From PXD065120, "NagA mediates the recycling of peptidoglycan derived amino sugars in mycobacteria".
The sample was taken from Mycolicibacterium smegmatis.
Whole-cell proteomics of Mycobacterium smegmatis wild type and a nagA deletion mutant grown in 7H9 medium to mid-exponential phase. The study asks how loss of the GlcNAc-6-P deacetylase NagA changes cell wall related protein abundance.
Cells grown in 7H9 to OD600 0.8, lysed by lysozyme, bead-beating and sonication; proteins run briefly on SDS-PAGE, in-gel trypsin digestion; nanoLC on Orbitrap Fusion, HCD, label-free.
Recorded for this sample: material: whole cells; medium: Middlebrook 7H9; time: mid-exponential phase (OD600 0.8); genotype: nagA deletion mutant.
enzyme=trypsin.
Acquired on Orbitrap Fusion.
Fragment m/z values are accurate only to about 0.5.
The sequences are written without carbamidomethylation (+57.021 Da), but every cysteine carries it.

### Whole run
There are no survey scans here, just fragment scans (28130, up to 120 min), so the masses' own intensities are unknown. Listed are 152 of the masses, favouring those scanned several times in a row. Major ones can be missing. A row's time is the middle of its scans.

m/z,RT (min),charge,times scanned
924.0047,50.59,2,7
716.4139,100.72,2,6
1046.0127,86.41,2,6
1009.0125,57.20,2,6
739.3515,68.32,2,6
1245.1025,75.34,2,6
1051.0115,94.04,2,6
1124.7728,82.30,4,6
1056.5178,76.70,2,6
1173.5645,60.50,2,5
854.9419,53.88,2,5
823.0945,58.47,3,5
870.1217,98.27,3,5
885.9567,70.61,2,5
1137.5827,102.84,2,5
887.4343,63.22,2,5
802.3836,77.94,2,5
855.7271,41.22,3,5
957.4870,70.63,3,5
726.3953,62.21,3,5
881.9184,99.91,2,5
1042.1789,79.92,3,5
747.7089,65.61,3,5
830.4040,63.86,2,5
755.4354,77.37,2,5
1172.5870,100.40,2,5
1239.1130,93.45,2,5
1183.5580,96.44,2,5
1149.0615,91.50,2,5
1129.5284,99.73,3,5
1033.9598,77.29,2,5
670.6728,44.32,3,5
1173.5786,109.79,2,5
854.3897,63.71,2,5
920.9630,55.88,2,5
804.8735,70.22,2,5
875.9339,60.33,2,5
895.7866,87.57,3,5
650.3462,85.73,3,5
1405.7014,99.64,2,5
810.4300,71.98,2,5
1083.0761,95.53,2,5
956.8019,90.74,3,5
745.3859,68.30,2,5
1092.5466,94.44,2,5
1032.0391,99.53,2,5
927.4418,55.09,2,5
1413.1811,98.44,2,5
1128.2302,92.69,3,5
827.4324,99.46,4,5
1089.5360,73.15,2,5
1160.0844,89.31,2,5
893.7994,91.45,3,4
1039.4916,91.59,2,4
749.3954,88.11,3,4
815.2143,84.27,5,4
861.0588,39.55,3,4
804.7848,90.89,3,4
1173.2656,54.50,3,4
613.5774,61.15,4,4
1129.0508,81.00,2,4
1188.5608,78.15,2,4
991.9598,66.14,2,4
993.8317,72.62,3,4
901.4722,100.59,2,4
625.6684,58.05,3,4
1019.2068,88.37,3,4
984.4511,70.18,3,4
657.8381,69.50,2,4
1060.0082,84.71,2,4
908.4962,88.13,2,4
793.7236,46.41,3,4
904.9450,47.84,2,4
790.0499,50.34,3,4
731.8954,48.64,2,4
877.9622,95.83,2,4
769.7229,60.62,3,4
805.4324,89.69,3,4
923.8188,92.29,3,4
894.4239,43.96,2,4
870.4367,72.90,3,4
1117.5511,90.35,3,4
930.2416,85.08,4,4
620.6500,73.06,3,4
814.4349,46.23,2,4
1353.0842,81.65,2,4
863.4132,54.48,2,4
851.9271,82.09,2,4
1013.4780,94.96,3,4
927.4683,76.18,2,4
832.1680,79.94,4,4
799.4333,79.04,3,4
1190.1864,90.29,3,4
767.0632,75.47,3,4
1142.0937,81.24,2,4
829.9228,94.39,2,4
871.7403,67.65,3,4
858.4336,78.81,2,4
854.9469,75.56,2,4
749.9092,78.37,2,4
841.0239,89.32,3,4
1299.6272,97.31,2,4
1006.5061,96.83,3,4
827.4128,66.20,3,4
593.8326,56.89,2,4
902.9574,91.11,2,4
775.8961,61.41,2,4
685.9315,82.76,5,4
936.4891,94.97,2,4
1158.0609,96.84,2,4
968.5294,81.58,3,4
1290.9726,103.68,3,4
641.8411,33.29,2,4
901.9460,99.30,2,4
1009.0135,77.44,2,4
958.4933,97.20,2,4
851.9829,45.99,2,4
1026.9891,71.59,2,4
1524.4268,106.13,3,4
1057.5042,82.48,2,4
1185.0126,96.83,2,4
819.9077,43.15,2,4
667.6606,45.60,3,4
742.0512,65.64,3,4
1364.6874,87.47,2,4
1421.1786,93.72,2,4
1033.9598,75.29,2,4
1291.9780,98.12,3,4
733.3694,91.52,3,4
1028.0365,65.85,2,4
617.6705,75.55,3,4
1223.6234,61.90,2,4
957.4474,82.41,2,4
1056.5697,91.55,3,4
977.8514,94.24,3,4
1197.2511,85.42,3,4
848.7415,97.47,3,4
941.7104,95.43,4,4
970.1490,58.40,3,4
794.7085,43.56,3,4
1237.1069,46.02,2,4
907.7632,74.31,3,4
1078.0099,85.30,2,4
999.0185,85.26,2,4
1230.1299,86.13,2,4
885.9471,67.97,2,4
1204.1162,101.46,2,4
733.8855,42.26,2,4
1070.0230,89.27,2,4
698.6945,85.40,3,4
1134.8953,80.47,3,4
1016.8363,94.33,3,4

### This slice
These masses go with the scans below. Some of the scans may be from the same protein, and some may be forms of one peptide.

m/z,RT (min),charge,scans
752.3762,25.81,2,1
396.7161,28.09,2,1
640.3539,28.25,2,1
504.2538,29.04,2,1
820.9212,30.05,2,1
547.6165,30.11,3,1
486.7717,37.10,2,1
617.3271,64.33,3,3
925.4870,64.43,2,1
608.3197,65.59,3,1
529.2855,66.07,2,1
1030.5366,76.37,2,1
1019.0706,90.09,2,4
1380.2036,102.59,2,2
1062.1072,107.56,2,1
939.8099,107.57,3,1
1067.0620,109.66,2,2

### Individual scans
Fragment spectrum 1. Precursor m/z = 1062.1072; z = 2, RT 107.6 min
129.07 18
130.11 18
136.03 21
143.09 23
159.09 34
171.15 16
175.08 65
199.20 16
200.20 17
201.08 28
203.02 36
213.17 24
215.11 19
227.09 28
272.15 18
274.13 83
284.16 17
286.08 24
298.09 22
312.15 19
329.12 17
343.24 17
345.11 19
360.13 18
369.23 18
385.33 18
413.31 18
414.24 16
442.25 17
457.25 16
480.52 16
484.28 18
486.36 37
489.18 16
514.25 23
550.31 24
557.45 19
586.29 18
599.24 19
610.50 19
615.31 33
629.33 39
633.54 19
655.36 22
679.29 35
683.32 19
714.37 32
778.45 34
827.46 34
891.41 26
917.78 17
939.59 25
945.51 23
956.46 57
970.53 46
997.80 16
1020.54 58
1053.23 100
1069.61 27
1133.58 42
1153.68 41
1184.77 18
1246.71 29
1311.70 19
Labelled peaks:
* 175.08 = y1
* 274.13 = y2
* 286.08 = b2
* 369.23 = y3-H2O
* 514.25 = b4
* 557.45 = y5
* 629.33 = b5
* 714.37 = a6
* 827.46 = a7
* 939.59 = y9
* 970.53 = b8
* 997.80 = y18^2
* 1053.23 = precursor-H2O^2
* 1153.68 = y11
Possible sequences: {"ERLDDLLDTIPLATVALVR": 0.99}

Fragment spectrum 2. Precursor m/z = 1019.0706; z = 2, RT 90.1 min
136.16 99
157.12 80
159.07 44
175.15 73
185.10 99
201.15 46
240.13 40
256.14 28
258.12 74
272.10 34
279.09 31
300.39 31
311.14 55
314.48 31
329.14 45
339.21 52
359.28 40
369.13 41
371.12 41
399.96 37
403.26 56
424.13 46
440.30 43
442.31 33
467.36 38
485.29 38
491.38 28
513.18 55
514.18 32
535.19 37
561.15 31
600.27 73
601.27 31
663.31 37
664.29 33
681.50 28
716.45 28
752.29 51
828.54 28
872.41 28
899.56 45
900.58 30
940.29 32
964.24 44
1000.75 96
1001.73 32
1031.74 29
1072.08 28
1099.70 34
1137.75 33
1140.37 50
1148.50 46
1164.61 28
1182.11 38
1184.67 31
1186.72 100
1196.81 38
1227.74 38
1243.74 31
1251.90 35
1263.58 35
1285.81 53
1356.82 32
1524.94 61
Labelled peaks:
* 157.12 = a2
* 175.15 = y1
* 185.10 = b2
* 256.14 = b3
* 442.31 = b5
* 513.18 = b6
* 600.27 = y6
* 601.27 = y6+i
* 681.50 = b8
* 752.29 = b9
* 828.54 = y8
* 899.56 = y9
* 900.58 = y9+i
* 1099.70 = y11
* 1186.72 = y12
* 1285.81 = y13
* 1356.82 = y14
* 1524.94 = y16
Possible sequences: {"ALAEGAPAAVSVTALDGVVVAR": 0.99}

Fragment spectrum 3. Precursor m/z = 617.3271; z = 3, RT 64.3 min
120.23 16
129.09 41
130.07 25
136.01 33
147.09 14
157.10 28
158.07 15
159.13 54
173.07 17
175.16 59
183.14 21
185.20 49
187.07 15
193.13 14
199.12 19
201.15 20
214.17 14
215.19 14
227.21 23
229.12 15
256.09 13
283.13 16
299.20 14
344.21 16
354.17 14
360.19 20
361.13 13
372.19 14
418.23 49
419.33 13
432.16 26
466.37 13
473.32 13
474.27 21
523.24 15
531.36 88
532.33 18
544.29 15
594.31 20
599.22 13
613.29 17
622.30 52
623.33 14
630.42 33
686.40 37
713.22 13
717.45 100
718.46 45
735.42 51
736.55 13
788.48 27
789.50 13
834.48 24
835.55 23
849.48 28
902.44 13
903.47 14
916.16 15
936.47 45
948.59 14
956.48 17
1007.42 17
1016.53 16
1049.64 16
Labelled peaks:
* 129.09 = a2
* 157.10 = b2
* 159.13 = immonium W
* 175.16 = y1
* 344.21 = y2-NH3
* 418.23 = y3
* 419.33 = y3+i
* 523.24 = b6
* 531.36 = y4
* 532.33 = y4+i
* 594.31 = a7
* 622.30 = b7
* 623.33 = b7+i
* 630.42 = y5
* 717.45 = y6
* 718.46 = y6+i
* 735.42 = b8
* 736.55 = b8+i
* 788.48 = y7
* 789.50 = y7+i
* 834.48 = b9
* 902.44 = y8
* 948.59 = b10
* 1016.53 = y9
Possible sequences: {"GVDHGGVIVNNASVLGWR": 0.99}

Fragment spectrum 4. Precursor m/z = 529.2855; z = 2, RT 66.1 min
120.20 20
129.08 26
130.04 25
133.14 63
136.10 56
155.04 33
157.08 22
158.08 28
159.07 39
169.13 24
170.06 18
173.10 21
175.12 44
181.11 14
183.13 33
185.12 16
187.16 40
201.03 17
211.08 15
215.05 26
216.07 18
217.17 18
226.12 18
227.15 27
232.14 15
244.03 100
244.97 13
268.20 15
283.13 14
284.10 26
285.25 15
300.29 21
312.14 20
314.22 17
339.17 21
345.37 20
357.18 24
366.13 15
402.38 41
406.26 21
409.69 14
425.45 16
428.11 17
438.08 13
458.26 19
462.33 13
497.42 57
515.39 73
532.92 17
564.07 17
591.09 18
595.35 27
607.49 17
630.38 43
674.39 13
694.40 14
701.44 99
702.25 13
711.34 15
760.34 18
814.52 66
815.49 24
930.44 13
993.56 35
Labelled peaks:
* 157.08 = y1-H2O
* 158.08 = y1-NH3
* 175.12 = y1
* 226.12 = b2-H2O
* 227.15 = b2-NH3
* 232.14 = y2
* 244.03 = b2
* 339.17 = b3-H2O
* 345.37 = y3
* 357.18 = b3
* 402.38 = y4
* 428.11 = b4
* 515.39 = y5
* 630.38 = y6
* 701.44 = y7
* 702.25 = y7+i
* 814.52 = y8
* 815.49 = y8+i
Possible sequences: {"DQLADLGLGR": 0.99}

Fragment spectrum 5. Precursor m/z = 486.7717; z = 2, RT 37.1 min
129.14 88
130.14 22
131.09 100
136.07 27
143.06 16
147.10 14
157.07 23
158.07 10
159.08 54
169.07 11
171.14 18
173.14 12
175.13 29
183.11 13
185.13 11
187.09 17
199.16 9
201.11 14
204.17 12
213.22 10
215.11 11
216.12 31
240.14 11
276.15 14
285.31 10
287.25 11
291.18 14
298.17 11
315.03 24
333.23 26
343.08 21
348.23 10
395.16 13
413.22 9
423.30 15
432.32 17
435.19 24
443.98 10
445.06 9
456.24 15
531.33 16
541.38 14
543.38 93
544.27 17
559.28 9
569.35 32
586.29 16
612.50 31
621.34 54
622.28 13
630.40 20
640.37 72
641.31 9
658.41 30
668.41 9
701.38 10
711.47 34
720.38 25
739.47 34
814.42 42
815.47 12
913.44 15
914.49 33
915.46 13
Labelled peaks:
* 129.14 = y1-H2O
* 131.09 = a2
* 147.10 = y1
* 159.08 = b2
* 216.12 = b3
* 287.25 = a4
* 333.23 = y3
* 543.38 = y5
* 544.27 = y5+i
* 640.37 = b7
* 641.31 = b7+i
* 658.41 = y6
* 814.42 = y8
* 815.47 = y8+i
Possible sequences: {"SAGVDPLSVK": 0.99}

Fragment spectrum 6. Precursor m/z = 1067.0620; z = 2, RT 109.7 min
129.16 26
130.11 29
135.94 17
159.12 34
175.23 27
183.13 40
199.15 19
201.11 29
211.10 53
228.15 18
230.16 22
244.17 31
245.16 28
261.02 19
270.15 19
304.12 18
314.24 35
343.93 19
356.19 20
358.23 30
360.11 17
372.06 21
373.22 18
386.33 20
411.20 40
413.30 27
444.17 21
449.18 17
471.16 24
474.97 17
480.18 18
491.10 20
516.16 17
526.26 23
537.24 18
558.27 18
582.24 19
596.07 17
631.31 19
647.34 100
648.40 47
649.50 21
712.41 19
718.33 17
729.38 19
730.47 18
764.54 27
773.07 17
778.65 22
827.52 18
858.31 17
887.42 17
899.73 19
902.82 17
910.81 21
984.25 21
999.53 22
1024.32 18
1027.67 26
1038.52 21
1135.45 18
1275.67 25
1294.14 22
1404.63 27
Labelled peaks:
* 135.94 = immonium Y
* 175.23 = y1
* 244.17 = b2
* 304.12 = y2
* 372.06 = b3
* 582.24 = b5
* 647.34 = y5
* 648.40 = y5+i
* 712.41 = b6-NH3
* 729.38 = b6
* 1038.52 = y8
* 1404.63 = y12
Possible sequences: {"WGQPLFPIGVLYDPFVER": 0.90}

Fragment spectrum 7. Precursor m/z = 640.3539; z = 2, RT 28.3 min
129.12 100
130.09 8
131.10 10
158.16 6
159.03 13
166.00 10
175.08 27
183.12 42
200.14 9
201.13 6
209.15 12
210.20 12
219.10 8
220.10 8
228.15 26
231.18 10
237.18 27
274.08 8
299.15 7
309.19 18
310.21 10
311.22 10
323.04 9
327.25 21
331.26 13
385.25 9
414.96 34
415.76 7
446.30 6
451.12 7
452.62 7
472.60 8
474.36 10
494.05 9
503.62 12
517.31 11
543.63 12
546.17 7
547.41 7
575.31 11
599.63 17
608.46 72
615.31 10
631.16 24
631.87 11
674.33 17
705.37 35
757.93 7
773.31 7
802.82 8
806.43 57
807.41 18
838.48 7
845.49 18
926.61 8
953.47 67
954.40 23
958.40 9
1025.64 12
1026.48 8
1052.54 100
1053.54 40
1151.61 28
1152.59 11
Labelled peaks:
* 158.16 = y1-NH3
* 175.08 = y1
* 200.14 = a2
* 210.20 = b2-H2O
* 228.15 = b2
* 299.15 = a3
* 309.19 = b3-H2O
* 327.25 = b3
* 331.26 = y3
* 446.30 = a4
* 474.36 = b4
* 575.31 = b5
* 615.31 = b6-NH3
* 705.37 = y7
* 806.43 = y8
* 807.41 = y8+i
* 953.47 = y9
* 954.40 = y9+i
* 1052.54 = y10
* 1053.54 = y10+i
* 1151.61 = y11
* 1152.59 = y11+i
Possible sequences: {"KVVFTGSTEVGR": 0.99}

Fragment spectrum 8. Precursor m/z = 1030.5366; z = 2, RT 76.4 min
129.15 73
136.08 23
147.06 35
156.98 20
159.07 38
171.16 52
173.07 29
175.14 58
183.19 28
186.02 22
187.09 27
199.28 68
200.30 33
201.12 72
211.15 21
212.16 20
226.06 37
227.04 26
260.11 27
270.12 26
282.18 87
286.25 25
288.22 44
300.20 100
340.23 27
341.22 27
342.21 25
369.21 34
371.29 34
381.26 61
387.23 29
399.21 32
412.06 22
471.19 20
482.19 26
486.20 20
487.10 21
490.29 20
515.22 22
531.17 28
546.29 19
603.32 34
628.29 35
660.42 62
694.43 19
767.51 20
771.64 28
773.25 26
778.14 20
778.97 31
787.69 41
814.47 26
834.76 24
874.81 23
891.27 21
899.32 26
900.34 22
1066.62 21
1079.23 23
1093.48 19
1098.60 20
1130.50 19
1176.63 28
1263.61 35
Labelled peaks:
* 129.15 = y1-H2O
* 147.06 = y1
* 159.07 = immonium W
* 171.16 = a2
* 199.28 = b2
* 282.18 = b3-H2O
* 300.20 = b3
* 371.29 = a4
* 381.26 = b4-H2O
* 399.21 = b4
* 486.20 = b5
* 546.29 = y4
* 603.32 = y5
* 660.42 = y6
* 1176.63 = y11
* 1263.61 = y12
Possible sequences: {"VVTVSPDVSSTTNLGGWVNK": 0.99}

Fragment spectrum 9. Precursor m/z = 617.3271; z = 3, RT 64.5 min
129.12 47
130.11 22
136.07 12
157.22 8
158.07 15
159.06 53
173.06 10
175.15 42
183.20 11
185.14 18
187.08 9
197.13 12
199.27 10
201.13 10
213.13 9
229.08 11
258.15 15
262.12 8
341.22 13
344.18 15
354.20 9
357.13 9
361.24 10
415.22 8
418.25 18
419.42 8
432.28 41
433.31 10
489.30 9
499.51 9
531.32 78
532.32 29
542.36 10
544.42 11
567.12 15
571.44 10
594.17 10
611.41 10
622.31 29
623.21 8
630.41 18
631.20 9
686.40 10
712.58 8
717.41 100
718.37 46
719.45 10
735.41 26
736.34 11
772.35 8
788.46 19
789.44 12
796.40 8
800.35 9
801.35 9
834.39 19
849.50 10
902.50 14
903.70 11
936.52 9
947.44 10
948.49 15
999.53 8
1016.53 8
The same precursor as scan 3 and at about the same time. Shared peaks include that scan's y1, y3, y4, y5, y6, y7, y8 and y9.
Labelled peaks:
* 129.12 = a2
* 158.07 = y1-NH3
* 159.06 = immonium W
* 175.15 = y1
* 262.12 = b6^2
* 344.18 = y2-NH3
* 361.24 = y2
* 418.25 = y3
* 531.32 = y4
* 532.32 = y4+i
* 622.31 = b7
* 623.21 = b7+i
* 630.41 = y5
* 717.41 = y6
* 718.37 = y6+i
* 735.41 = b8
* 736.34 = b8+i
* 788.46 = y7
* 789.44 = y7+i
* 834.39 = b9
* 902.50 = y8
* 948.49 = b10
* 999.53 = y9-NH3
* 1016.53 = y9
Possible sequences: {"GVDHGGVIVNNASVLGWR": 0.99}

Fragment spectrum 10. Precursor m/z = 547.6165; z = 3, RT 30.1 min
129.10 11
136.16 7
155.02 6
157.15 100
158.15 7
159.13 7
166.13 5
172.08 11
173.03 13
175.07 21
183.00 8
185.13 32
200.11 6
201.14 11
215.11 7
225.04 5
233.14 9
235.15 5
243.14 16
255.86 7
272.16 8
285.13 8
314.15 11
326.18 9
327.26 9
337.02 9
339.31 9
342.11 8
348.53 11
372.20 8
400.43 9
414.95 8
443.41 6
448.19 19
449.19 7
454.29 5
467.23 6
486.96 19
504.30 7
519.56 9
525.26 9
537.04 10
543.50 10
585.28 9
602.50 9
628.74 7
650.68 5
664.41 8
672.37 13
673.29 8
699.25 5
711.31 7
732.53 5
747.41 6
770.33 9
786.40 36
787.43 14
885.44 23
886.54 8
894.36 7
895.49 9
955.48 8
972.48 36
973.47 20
Labelled peaks:
* 157.15 = a2
* 175.07 = y1
* 185.13 = b2
* 314.15 = b3
* 448.19 = y4
* 449.19 = y4+i
* 486.96 = y9^2
* 543.50 = y10^2
* 585.28 = y5
* 628.74 = y12^2
* 664.41 = y13^2
* 672.37 = y6
* 673.29 = y6+i
* 786.40 = y7
* 787.43 = y7+i
* 885.44 = y8
* 886.54 = y8+i
* 955.48 = y9-NH3
* 972.48 = y9
* 973.47 = y9+i
Possible sequences: {"AIEAGNLSVNSHSSVR": 0.99}

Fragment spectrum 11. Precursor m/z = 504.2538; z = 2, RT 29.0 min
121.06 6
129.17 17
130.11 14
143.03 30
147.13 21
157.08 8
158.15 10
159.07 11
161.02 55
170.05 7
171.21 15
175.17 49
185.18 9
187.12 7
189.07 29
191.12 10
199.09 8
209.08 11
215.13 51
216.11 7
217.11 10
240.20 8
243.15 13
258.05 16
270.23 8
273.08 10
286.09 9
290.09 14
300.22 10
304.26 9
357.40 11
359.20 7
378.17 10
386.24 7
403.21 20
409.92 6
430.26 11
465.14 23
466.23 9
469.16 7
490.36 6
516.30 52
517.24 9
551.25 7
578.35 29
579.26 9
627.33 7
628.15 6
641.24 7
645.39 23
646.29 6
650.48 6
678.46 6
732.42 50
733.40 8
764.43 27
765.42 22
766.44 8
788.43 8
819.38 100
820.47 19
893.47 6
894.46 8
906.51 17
Labelled peaks:
* 157.08 = y1-H2O
* 161.02 = a2
* 175.17 = y1
* 189.07 = b2
* 258.05 = b3-H2O
* 273.08 = y2-NH3
* 290.09 = y2
* 386.24 = y3-NH3
* 403.21 = y3
* 516.30 = y4
* 517.24 = y4+i
* 627.33 = y5-H2O
* 645.39 = y5
* 646.29 = y5+i
* 732.42 = y6
* 733.40 = y6+i
* 819.38 = y7
* 820.47 = y7+i
* 906.51 = y8
Possible sequences: {"TSSSELLDR": 0.99}

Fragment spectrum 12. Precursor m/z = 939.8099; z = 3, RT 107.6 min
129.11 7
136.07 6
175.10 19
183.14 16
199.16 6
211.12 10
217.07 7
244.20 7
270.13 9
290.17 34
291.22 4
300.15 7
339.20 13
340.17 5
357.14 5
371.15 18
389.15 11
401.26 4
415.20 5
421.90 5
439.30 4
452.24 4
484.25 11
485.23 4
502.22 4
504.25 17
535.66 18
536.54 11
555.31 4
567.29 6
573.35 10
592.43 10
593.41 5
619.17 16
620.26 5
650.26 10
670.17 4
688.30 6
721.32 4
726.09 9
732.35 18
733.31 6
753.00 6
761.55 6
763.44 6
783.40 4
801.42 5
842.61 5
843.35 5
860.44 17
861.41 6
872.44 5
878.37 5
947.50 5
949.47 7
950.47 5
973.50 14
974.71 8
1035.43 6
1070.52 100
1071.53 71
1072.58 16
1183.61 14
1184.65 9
Labelled peaks:
* 136.07 = immonium Y
* 175.10 = y1
* 199.16 = b2-H2O
* 217.07 = b2
* 270.13 = b3-H2O
* 290.17 = y2
* 371.15 = b4-H2O
* 389.15 = b4
* 484.25 = b5-H2O
* 485.23 = b5-H2O+i
* 502.22 = b5
* 504.25 = y4
* 555.31 = b6-H2O
* 573.35 = b6
* 592.43 = y10^2
* 619.17 = y5
* 620.26 = y5+i
* 688.30 = b7
* 726.09 = b14^2
* 732.35 = y6
* 733.31 = y6+i
* 783.40 = b8-H2O
* 801.42 = b8
* 860.44 = y7
* 861.41 = y7+i
* 872.44 = b9
* 973.50 = y8
* 1070.52 = y9
* 1071.53 = y9+i
* 1183.61 = y10
* 1184.65 = y10+i
Possible sequences: {"DTATLADLADKYGDALLPLQLDVDDR": 0.99}

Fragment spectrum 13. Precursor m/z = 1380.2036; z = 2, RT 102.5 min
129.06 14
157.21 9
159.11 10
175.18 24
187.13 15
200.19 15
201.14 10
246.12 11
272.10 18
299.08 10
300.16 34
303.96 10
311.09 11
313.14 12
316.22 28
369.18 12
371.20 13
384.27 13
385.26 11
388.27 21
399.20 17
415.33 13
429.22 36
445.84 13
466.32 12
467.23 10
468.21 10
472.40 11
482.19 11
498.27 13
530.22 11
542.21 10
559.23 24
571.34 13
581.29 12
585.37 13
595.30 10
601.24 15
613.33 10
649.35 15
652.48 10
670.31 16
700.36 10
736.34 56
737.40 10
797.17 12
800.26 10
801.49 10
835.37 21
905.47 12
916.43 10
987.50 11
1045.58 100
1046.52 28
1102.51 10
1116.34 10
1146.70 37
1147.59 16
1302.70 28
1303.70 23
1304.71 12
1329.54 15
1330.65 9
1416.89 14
Labelled peaks:
* 157.21 = y1-H2O
* 159.11 = immonium W
* 175.18 = y1
* 272.10 = a2
* 300.16 = b2
* 371.20 = y3-NH3
* 388.27 = y3
* 429.22 = b3
* 649.35 = y5
* 700.36 = b6
* 736.34 = y6
* 737.40 = y6+i
* 801.49 = b7
* 835.37 = y7
* 916.43 = b8
* 1045.58 = y9
* 1046.52 = y9+i
* 1146.70 = y10
* 1147.59 = y10+i
* 1416.89 = y13
Possible sequences: {"LWEVTATDEAVQGNVTPIVSNFNVR": 0.99}

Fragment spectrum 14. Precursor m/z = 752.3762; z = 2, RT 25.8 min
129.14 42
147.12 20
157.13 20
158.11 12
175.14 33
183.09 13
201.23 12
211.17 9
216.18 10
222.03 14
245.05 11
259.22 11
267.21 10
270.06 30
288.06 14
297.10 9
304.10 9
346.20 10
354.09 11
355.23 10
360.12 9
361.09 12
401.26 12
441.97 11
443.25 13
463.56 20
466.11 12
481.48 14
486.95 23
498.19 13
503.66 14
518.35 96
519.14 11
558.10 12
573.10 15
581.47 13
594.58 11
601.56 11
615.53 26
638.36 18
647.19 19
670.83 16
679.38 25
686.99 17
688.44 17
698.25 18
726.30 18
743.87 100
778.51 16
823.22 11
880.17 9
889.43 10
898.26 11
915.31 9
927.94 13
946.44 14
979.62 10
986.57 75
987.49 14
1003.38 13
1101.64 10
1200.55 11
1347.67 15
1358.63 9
Labelled peaks:
* 129.14 = a1
* 157.13 = y1-H2O
* 175.14 = y1
* 304.10 = b2
* 360.12 = y4
* 443.25 = y5-H2O
* 518.35 = b4
* 615.53 = y7
* 726.30 = b6
* 743.87 = precursor-H2O^2
* 778.51 = y8
* 889.43 = b7
* 915.31 = y9
* 946.44 = b8
* 986.57 = y10
* 987.49 = y10+i
* 1101.64 = y11
* 1200.55 = y12
* 1347.67 = y13
Possible sequences: {"RFVDAHYGPTGAGR": 0.99}

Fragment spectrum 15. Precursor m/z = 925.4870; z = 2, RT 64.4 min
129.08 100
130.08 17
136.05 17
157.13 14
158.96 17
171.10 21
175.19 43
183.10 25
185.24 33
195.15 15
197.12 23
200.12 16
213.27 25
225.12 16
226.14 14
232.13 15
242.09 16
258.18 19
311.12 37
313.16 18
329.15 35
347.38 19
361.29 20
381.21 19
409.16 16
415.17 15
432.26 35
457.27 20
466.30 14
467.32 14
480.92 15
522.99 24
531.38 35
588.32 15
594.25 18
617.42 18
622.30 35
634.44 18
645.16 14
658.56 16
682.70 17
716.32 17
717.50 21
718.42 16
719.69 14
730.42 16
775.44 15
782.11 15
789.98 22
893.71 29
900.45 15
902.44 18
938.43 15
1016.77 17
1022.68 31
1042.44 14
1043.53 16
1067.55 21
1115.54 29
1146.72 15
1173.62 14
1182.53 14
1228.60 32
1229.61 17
The same neutral mass as scan 3, in a different charge state and at about the same time. Recurring here: scan 3's b2, b7, y1, y4, y8 and y9.
Labelled peaks:
* 129.08 = a2
* 157.13 = b2
* 158.96 = immonium W
* 175.19 = y1
* 361.29 = y2
* 381.21 = a4
* 409.16 = b4
* 466.30 = b5
* 531.38 = y4
* 594.25 = a7
* 622.30 = b7
* 717.50 = y6 or b8-H2O
* 789.98 = y15^2
* 902.44 = y8
* 1016.77 = y9
* 1115.54 = y10
* 1228.60 = y11
* 1229.61 = y11+i
Possible sequences: {"GVDHGGVIVNNASVLGWR": 0.99}

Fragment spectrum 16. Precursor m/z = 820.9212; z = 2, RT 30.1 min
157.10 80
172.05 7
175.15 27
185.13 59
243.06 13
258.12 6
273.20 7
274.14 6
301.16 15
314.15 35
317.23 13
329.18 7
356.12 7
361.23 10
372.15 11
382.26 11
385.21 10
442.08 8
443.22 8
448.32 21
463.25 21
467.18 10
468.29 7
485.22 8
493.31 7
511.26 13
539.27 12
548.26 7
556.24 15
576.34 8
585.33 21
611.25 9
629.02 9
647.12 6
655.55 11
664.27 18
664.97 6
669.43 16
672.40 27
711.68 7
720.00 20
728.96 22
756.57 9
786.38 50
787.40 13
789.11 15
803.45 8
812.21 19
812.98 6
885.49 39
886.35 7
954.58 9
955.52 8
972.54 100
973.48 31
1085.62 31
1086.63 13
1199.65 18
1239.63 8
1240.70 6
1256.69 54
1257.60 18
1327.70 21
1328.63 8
The same neutral mass as scan 10, at another charge and at about the same time. Shared peaks include that scan's y1, y4, y5, y6, y7, y8, y9 and y12^2.
Labelled peaks:
* 157.10 = a2 or y1-H2O
* 175.15 = y1
* 185.13 = b2
* 314.15 = b3
* 361.23 = y3
* 385.21 = b4
* 443.22 = y8^2
* 448.32 = y4
* 539.27 = b6-NH3
* 556.24 = b6
* 585.33 = y5
* 629.02 = y12^2
* 655.55 = y13-H2O^2
* 669.43 = b7
* 672.40 = y6
* 720.00 = y14-H2O^2
* 728.96 = y14^2
* 756.57 = b8
* 786.38 = y7
* 787.40 = y7+i
* 812.21 = precursor-H2O^2
* 885.49 = y8
* 886.35 = y8+i
* 954.58 = y9-H2O
* 972.54 = y9
* 973.48 = y9+i
* 1085.62 = y10
* 1086.63 = y10+i
* 1199.65 = y11
* 1239.63 = y12-NH3
* 1240.70 = y12-NH3+i
* 1256.69 = y12
* 1257.60 = y12+i
* 1327.70 = y13
* 1328.63 = y13+i
Possible sequences: {"AIEAGNLSVNSHSSVR": 0.99}

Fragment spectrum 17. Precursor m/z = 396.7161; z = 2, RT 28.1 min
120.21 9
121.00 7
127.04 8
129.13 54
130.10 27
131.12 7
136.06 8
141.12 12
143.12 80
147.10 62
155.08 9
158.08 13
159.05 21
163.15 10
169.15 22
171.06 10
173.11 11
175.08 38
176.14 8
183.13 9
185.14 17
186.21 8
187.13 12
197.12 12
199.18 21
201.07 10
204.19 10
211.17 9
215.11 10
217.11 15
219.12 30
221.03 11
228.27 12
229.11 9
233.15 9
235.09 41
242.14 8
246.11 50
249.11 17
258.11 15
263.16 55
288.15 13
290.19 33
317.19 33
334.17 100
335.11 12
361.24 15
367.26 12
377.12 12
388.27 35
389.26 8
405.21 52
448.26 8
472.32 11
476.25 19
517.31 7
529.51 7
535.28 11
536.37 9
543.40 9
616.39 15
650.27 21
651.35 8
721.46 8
Labelled peaks:
* 120.21 = immonium F
* 129.13 = y1-H2O
* 143.12 = b2
* 147.10 = y1
* 246.11 = y2
* 258.11 = b3
* 317.19 = y3
* 361.24 = y7^2
* 388.27 = y4
* 389.26 = y4+i
* 405.21 = b4
* 476.25 = b5
* 517.31 = y5-H2O
* 535.28 = y5
* 650.27 = y6
* 651.35 = y6+i
* 721.46 = y7
Possible sequences: {"AADFAAVK": 0.99}

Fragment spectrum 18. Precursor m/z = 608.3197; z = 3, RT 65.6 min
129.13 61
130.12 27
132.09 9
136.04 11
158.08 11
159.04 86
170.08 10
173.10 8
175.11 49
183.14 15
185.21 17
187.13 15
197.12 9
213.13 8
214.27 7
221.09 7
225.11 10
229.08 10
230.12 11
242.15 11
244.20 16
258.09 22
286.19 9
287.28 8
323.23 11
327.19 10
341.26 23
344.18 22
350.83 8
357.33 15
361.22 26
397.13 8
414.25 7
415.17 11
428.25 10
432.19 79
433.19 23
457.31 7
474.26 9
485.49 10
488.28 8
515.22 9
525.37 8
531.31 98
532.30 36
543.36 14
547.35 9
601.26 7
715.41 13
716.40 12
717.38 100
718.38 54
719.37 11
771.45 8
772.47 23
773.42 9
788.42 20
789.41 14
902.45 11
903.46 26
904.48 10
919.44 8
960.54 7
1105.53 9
Labelled peaks:
* 129.13 = a2
* 158.08 = y1-NH3
* 159.04 = immonium W
* 175.11 = y1
* 244.20 = a3
* 286.19 = y4^2
* 432.19 = b8^2
* 457.31 = y3-NH3
* 474.26 = y3
* 715.41 = y6
* 902.45 = b9-H2O
* 903.46 = y8
* 904.48 = y8+i
* 960.54 = y9
Possible sequences: {"VGDELVIHGSTGSPWLR": 0.90}

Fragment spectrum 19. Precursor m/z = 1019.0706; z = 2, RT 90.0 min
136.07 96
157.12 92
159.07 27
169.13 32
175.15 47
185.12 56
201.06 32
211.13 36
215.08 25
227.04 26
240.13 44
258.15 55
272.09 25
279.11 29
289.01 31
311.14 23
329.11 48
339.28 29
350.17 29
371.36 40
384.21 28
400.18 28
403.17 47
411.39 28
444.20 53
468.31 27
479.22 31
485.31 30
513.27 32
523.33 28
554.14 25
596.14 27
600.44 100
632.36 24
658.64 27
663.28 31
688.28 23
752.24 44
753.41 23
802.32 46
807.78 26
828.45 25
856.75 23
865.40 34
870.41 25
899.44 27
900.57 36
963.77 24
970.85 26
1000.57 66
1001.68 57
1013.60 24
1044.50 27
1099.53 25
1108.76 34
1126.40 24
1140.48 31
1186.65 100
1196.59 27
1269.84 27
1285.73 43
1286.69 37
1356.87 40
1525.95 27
Same precursor as scan 2 and at about the same time. Shared peaks include that scan's y1, y6, y8, y9, y11, y12, y13 and y14.
Labelled peaks:
* 157.12 = a2 or y1-H2O
* 175.15 = y1
* 185.12 = b2
* 444.20 = y4
* 485.31 = a6
* 513.27 = b6
* 600.44 = y6
* 663.28 = b8-H2O
* 752.24 = b9
* 753.41 = b9+i
* 828.45 = y8
* 899.44 = y9
* 1000.57 = y10
* 1099.53 = y11
* 1186.65 = y12
* 1285.73 = y13
* 1286.69 = y13+i
* 1356.87 = y14
Possible sequences: {"ALAEGAPAAVSVTALDGVVVAR": 0.99}

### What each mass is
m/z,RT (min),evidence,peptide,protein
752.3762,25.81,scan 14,RFVDAHYGPTGAGR,Pyruvate dehydrogenase E1 component (I7FJH0)
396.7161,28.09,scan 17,AADFAAVK,Short chain dehydrogenase (A0QRH0)
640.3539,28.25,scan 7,KVVFTGSTEVGR,Aldehyde dehydrogenase (A0QVJ6)
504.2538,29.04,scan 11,TSSSELLDR,Short-chain dehydrogenase/reductase SDR (I7GFZ0)
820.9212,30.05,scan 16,AIEAGNLSVNSHSSVR,Aldehyde dehydrogenase (A0QVJ6)
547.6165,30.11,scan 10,AIEAGNLSVNSHSSVR,Aldehyde dehydrogenase (A0QVJ6)
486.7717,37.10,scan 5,SAGVDPLSVK,"Regulatory protein, MarR (A0QPW1)"
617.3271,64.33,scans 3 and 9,GVDHGGVIVNNASVLGWR,Short-chain dehydrogenase/reductase SDR (I7GFZ0)
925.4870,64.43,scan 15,GVDHGGVIVNNASVLGWR,Short-chain dehydrogenase/reductase SDR (I7GFZ0)
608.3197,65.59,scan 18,VGDELVIHGSTGSPWLR,"Pyridoxamine 5'-phosphate oxidase-related, FMN-binding protein (I7G6H0)"
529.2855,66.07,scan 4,DQLADLGLGR,Short-chain dehydrogenase/reductase SDR (I7GFZ0)
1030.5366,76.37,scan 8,VVTVSPDVSSTTNLGGWVNK,Pyruvate dehydrogenase E1 component (I7FJH0)
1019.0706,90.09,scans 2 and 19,ALAEGAPAAVSVTALDGVVVAR,"Pyridoxamine 5'-phosphate oxidase-related, FMN-binding protein (I7G6H0)"
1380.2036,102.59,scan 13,LWEVTATDEAVQGNVTPIVSNFNVR,MPT63-like domain-containing protein (I7G7L1)
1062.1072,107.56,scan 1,ERLDDLLDTIPLATVALVR,"Pyridoxamine 5'-phosphate oxidase-related, FMN-binding protein (I7G6H0)"
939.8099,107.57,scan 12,DTATLADLADKYGDALLPLQLDVDDR,Short chain dehydrogenase (A0QRH0)
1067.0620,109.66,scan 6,WGQPLFPIGVLYDPFVER,Pyruvate dehydrogenase E1 component (I7FJH0)

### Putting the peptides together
- Scans 1, 2, 18 and 19: 3 peptides of Pyridoxamine 5'-phosphate oxidase-related, FMN-binding protein (MSMEI_4848, I7G6H0). These scans cover residues 23-41 and 55-93 of its 224 residues.
- Scans 3, 4, 9, 11 and 15: 3 peptides of Short-chain dehydrogenase/reductase SDR (MSMEI_5851, I7GFZ0). These scans cover residues 61-70, 145-162 and 211-219 of its 262 residues.
- Scans 6, 8 and 14: 3 peptides of Pyruvate dehydrogenase E1 component (MSMEI_2410, I7FJH0). These scans cover residues 177-190, 466-485 and 540-557 of its 828 residues.
- Scans 7, 10 and 16: 2 peptides of Aldehyde dehydrogenase (MSMEG_2597, A0QVJ6). These scans cover residues 202-213 and 401-416 of its 451 residues.
- Scans 12 and 17: 2 peptides of Short chain dehydrogenase (MSMEG_1114, A0QRH0). These scans cover residues 36-69 of its 274 residues.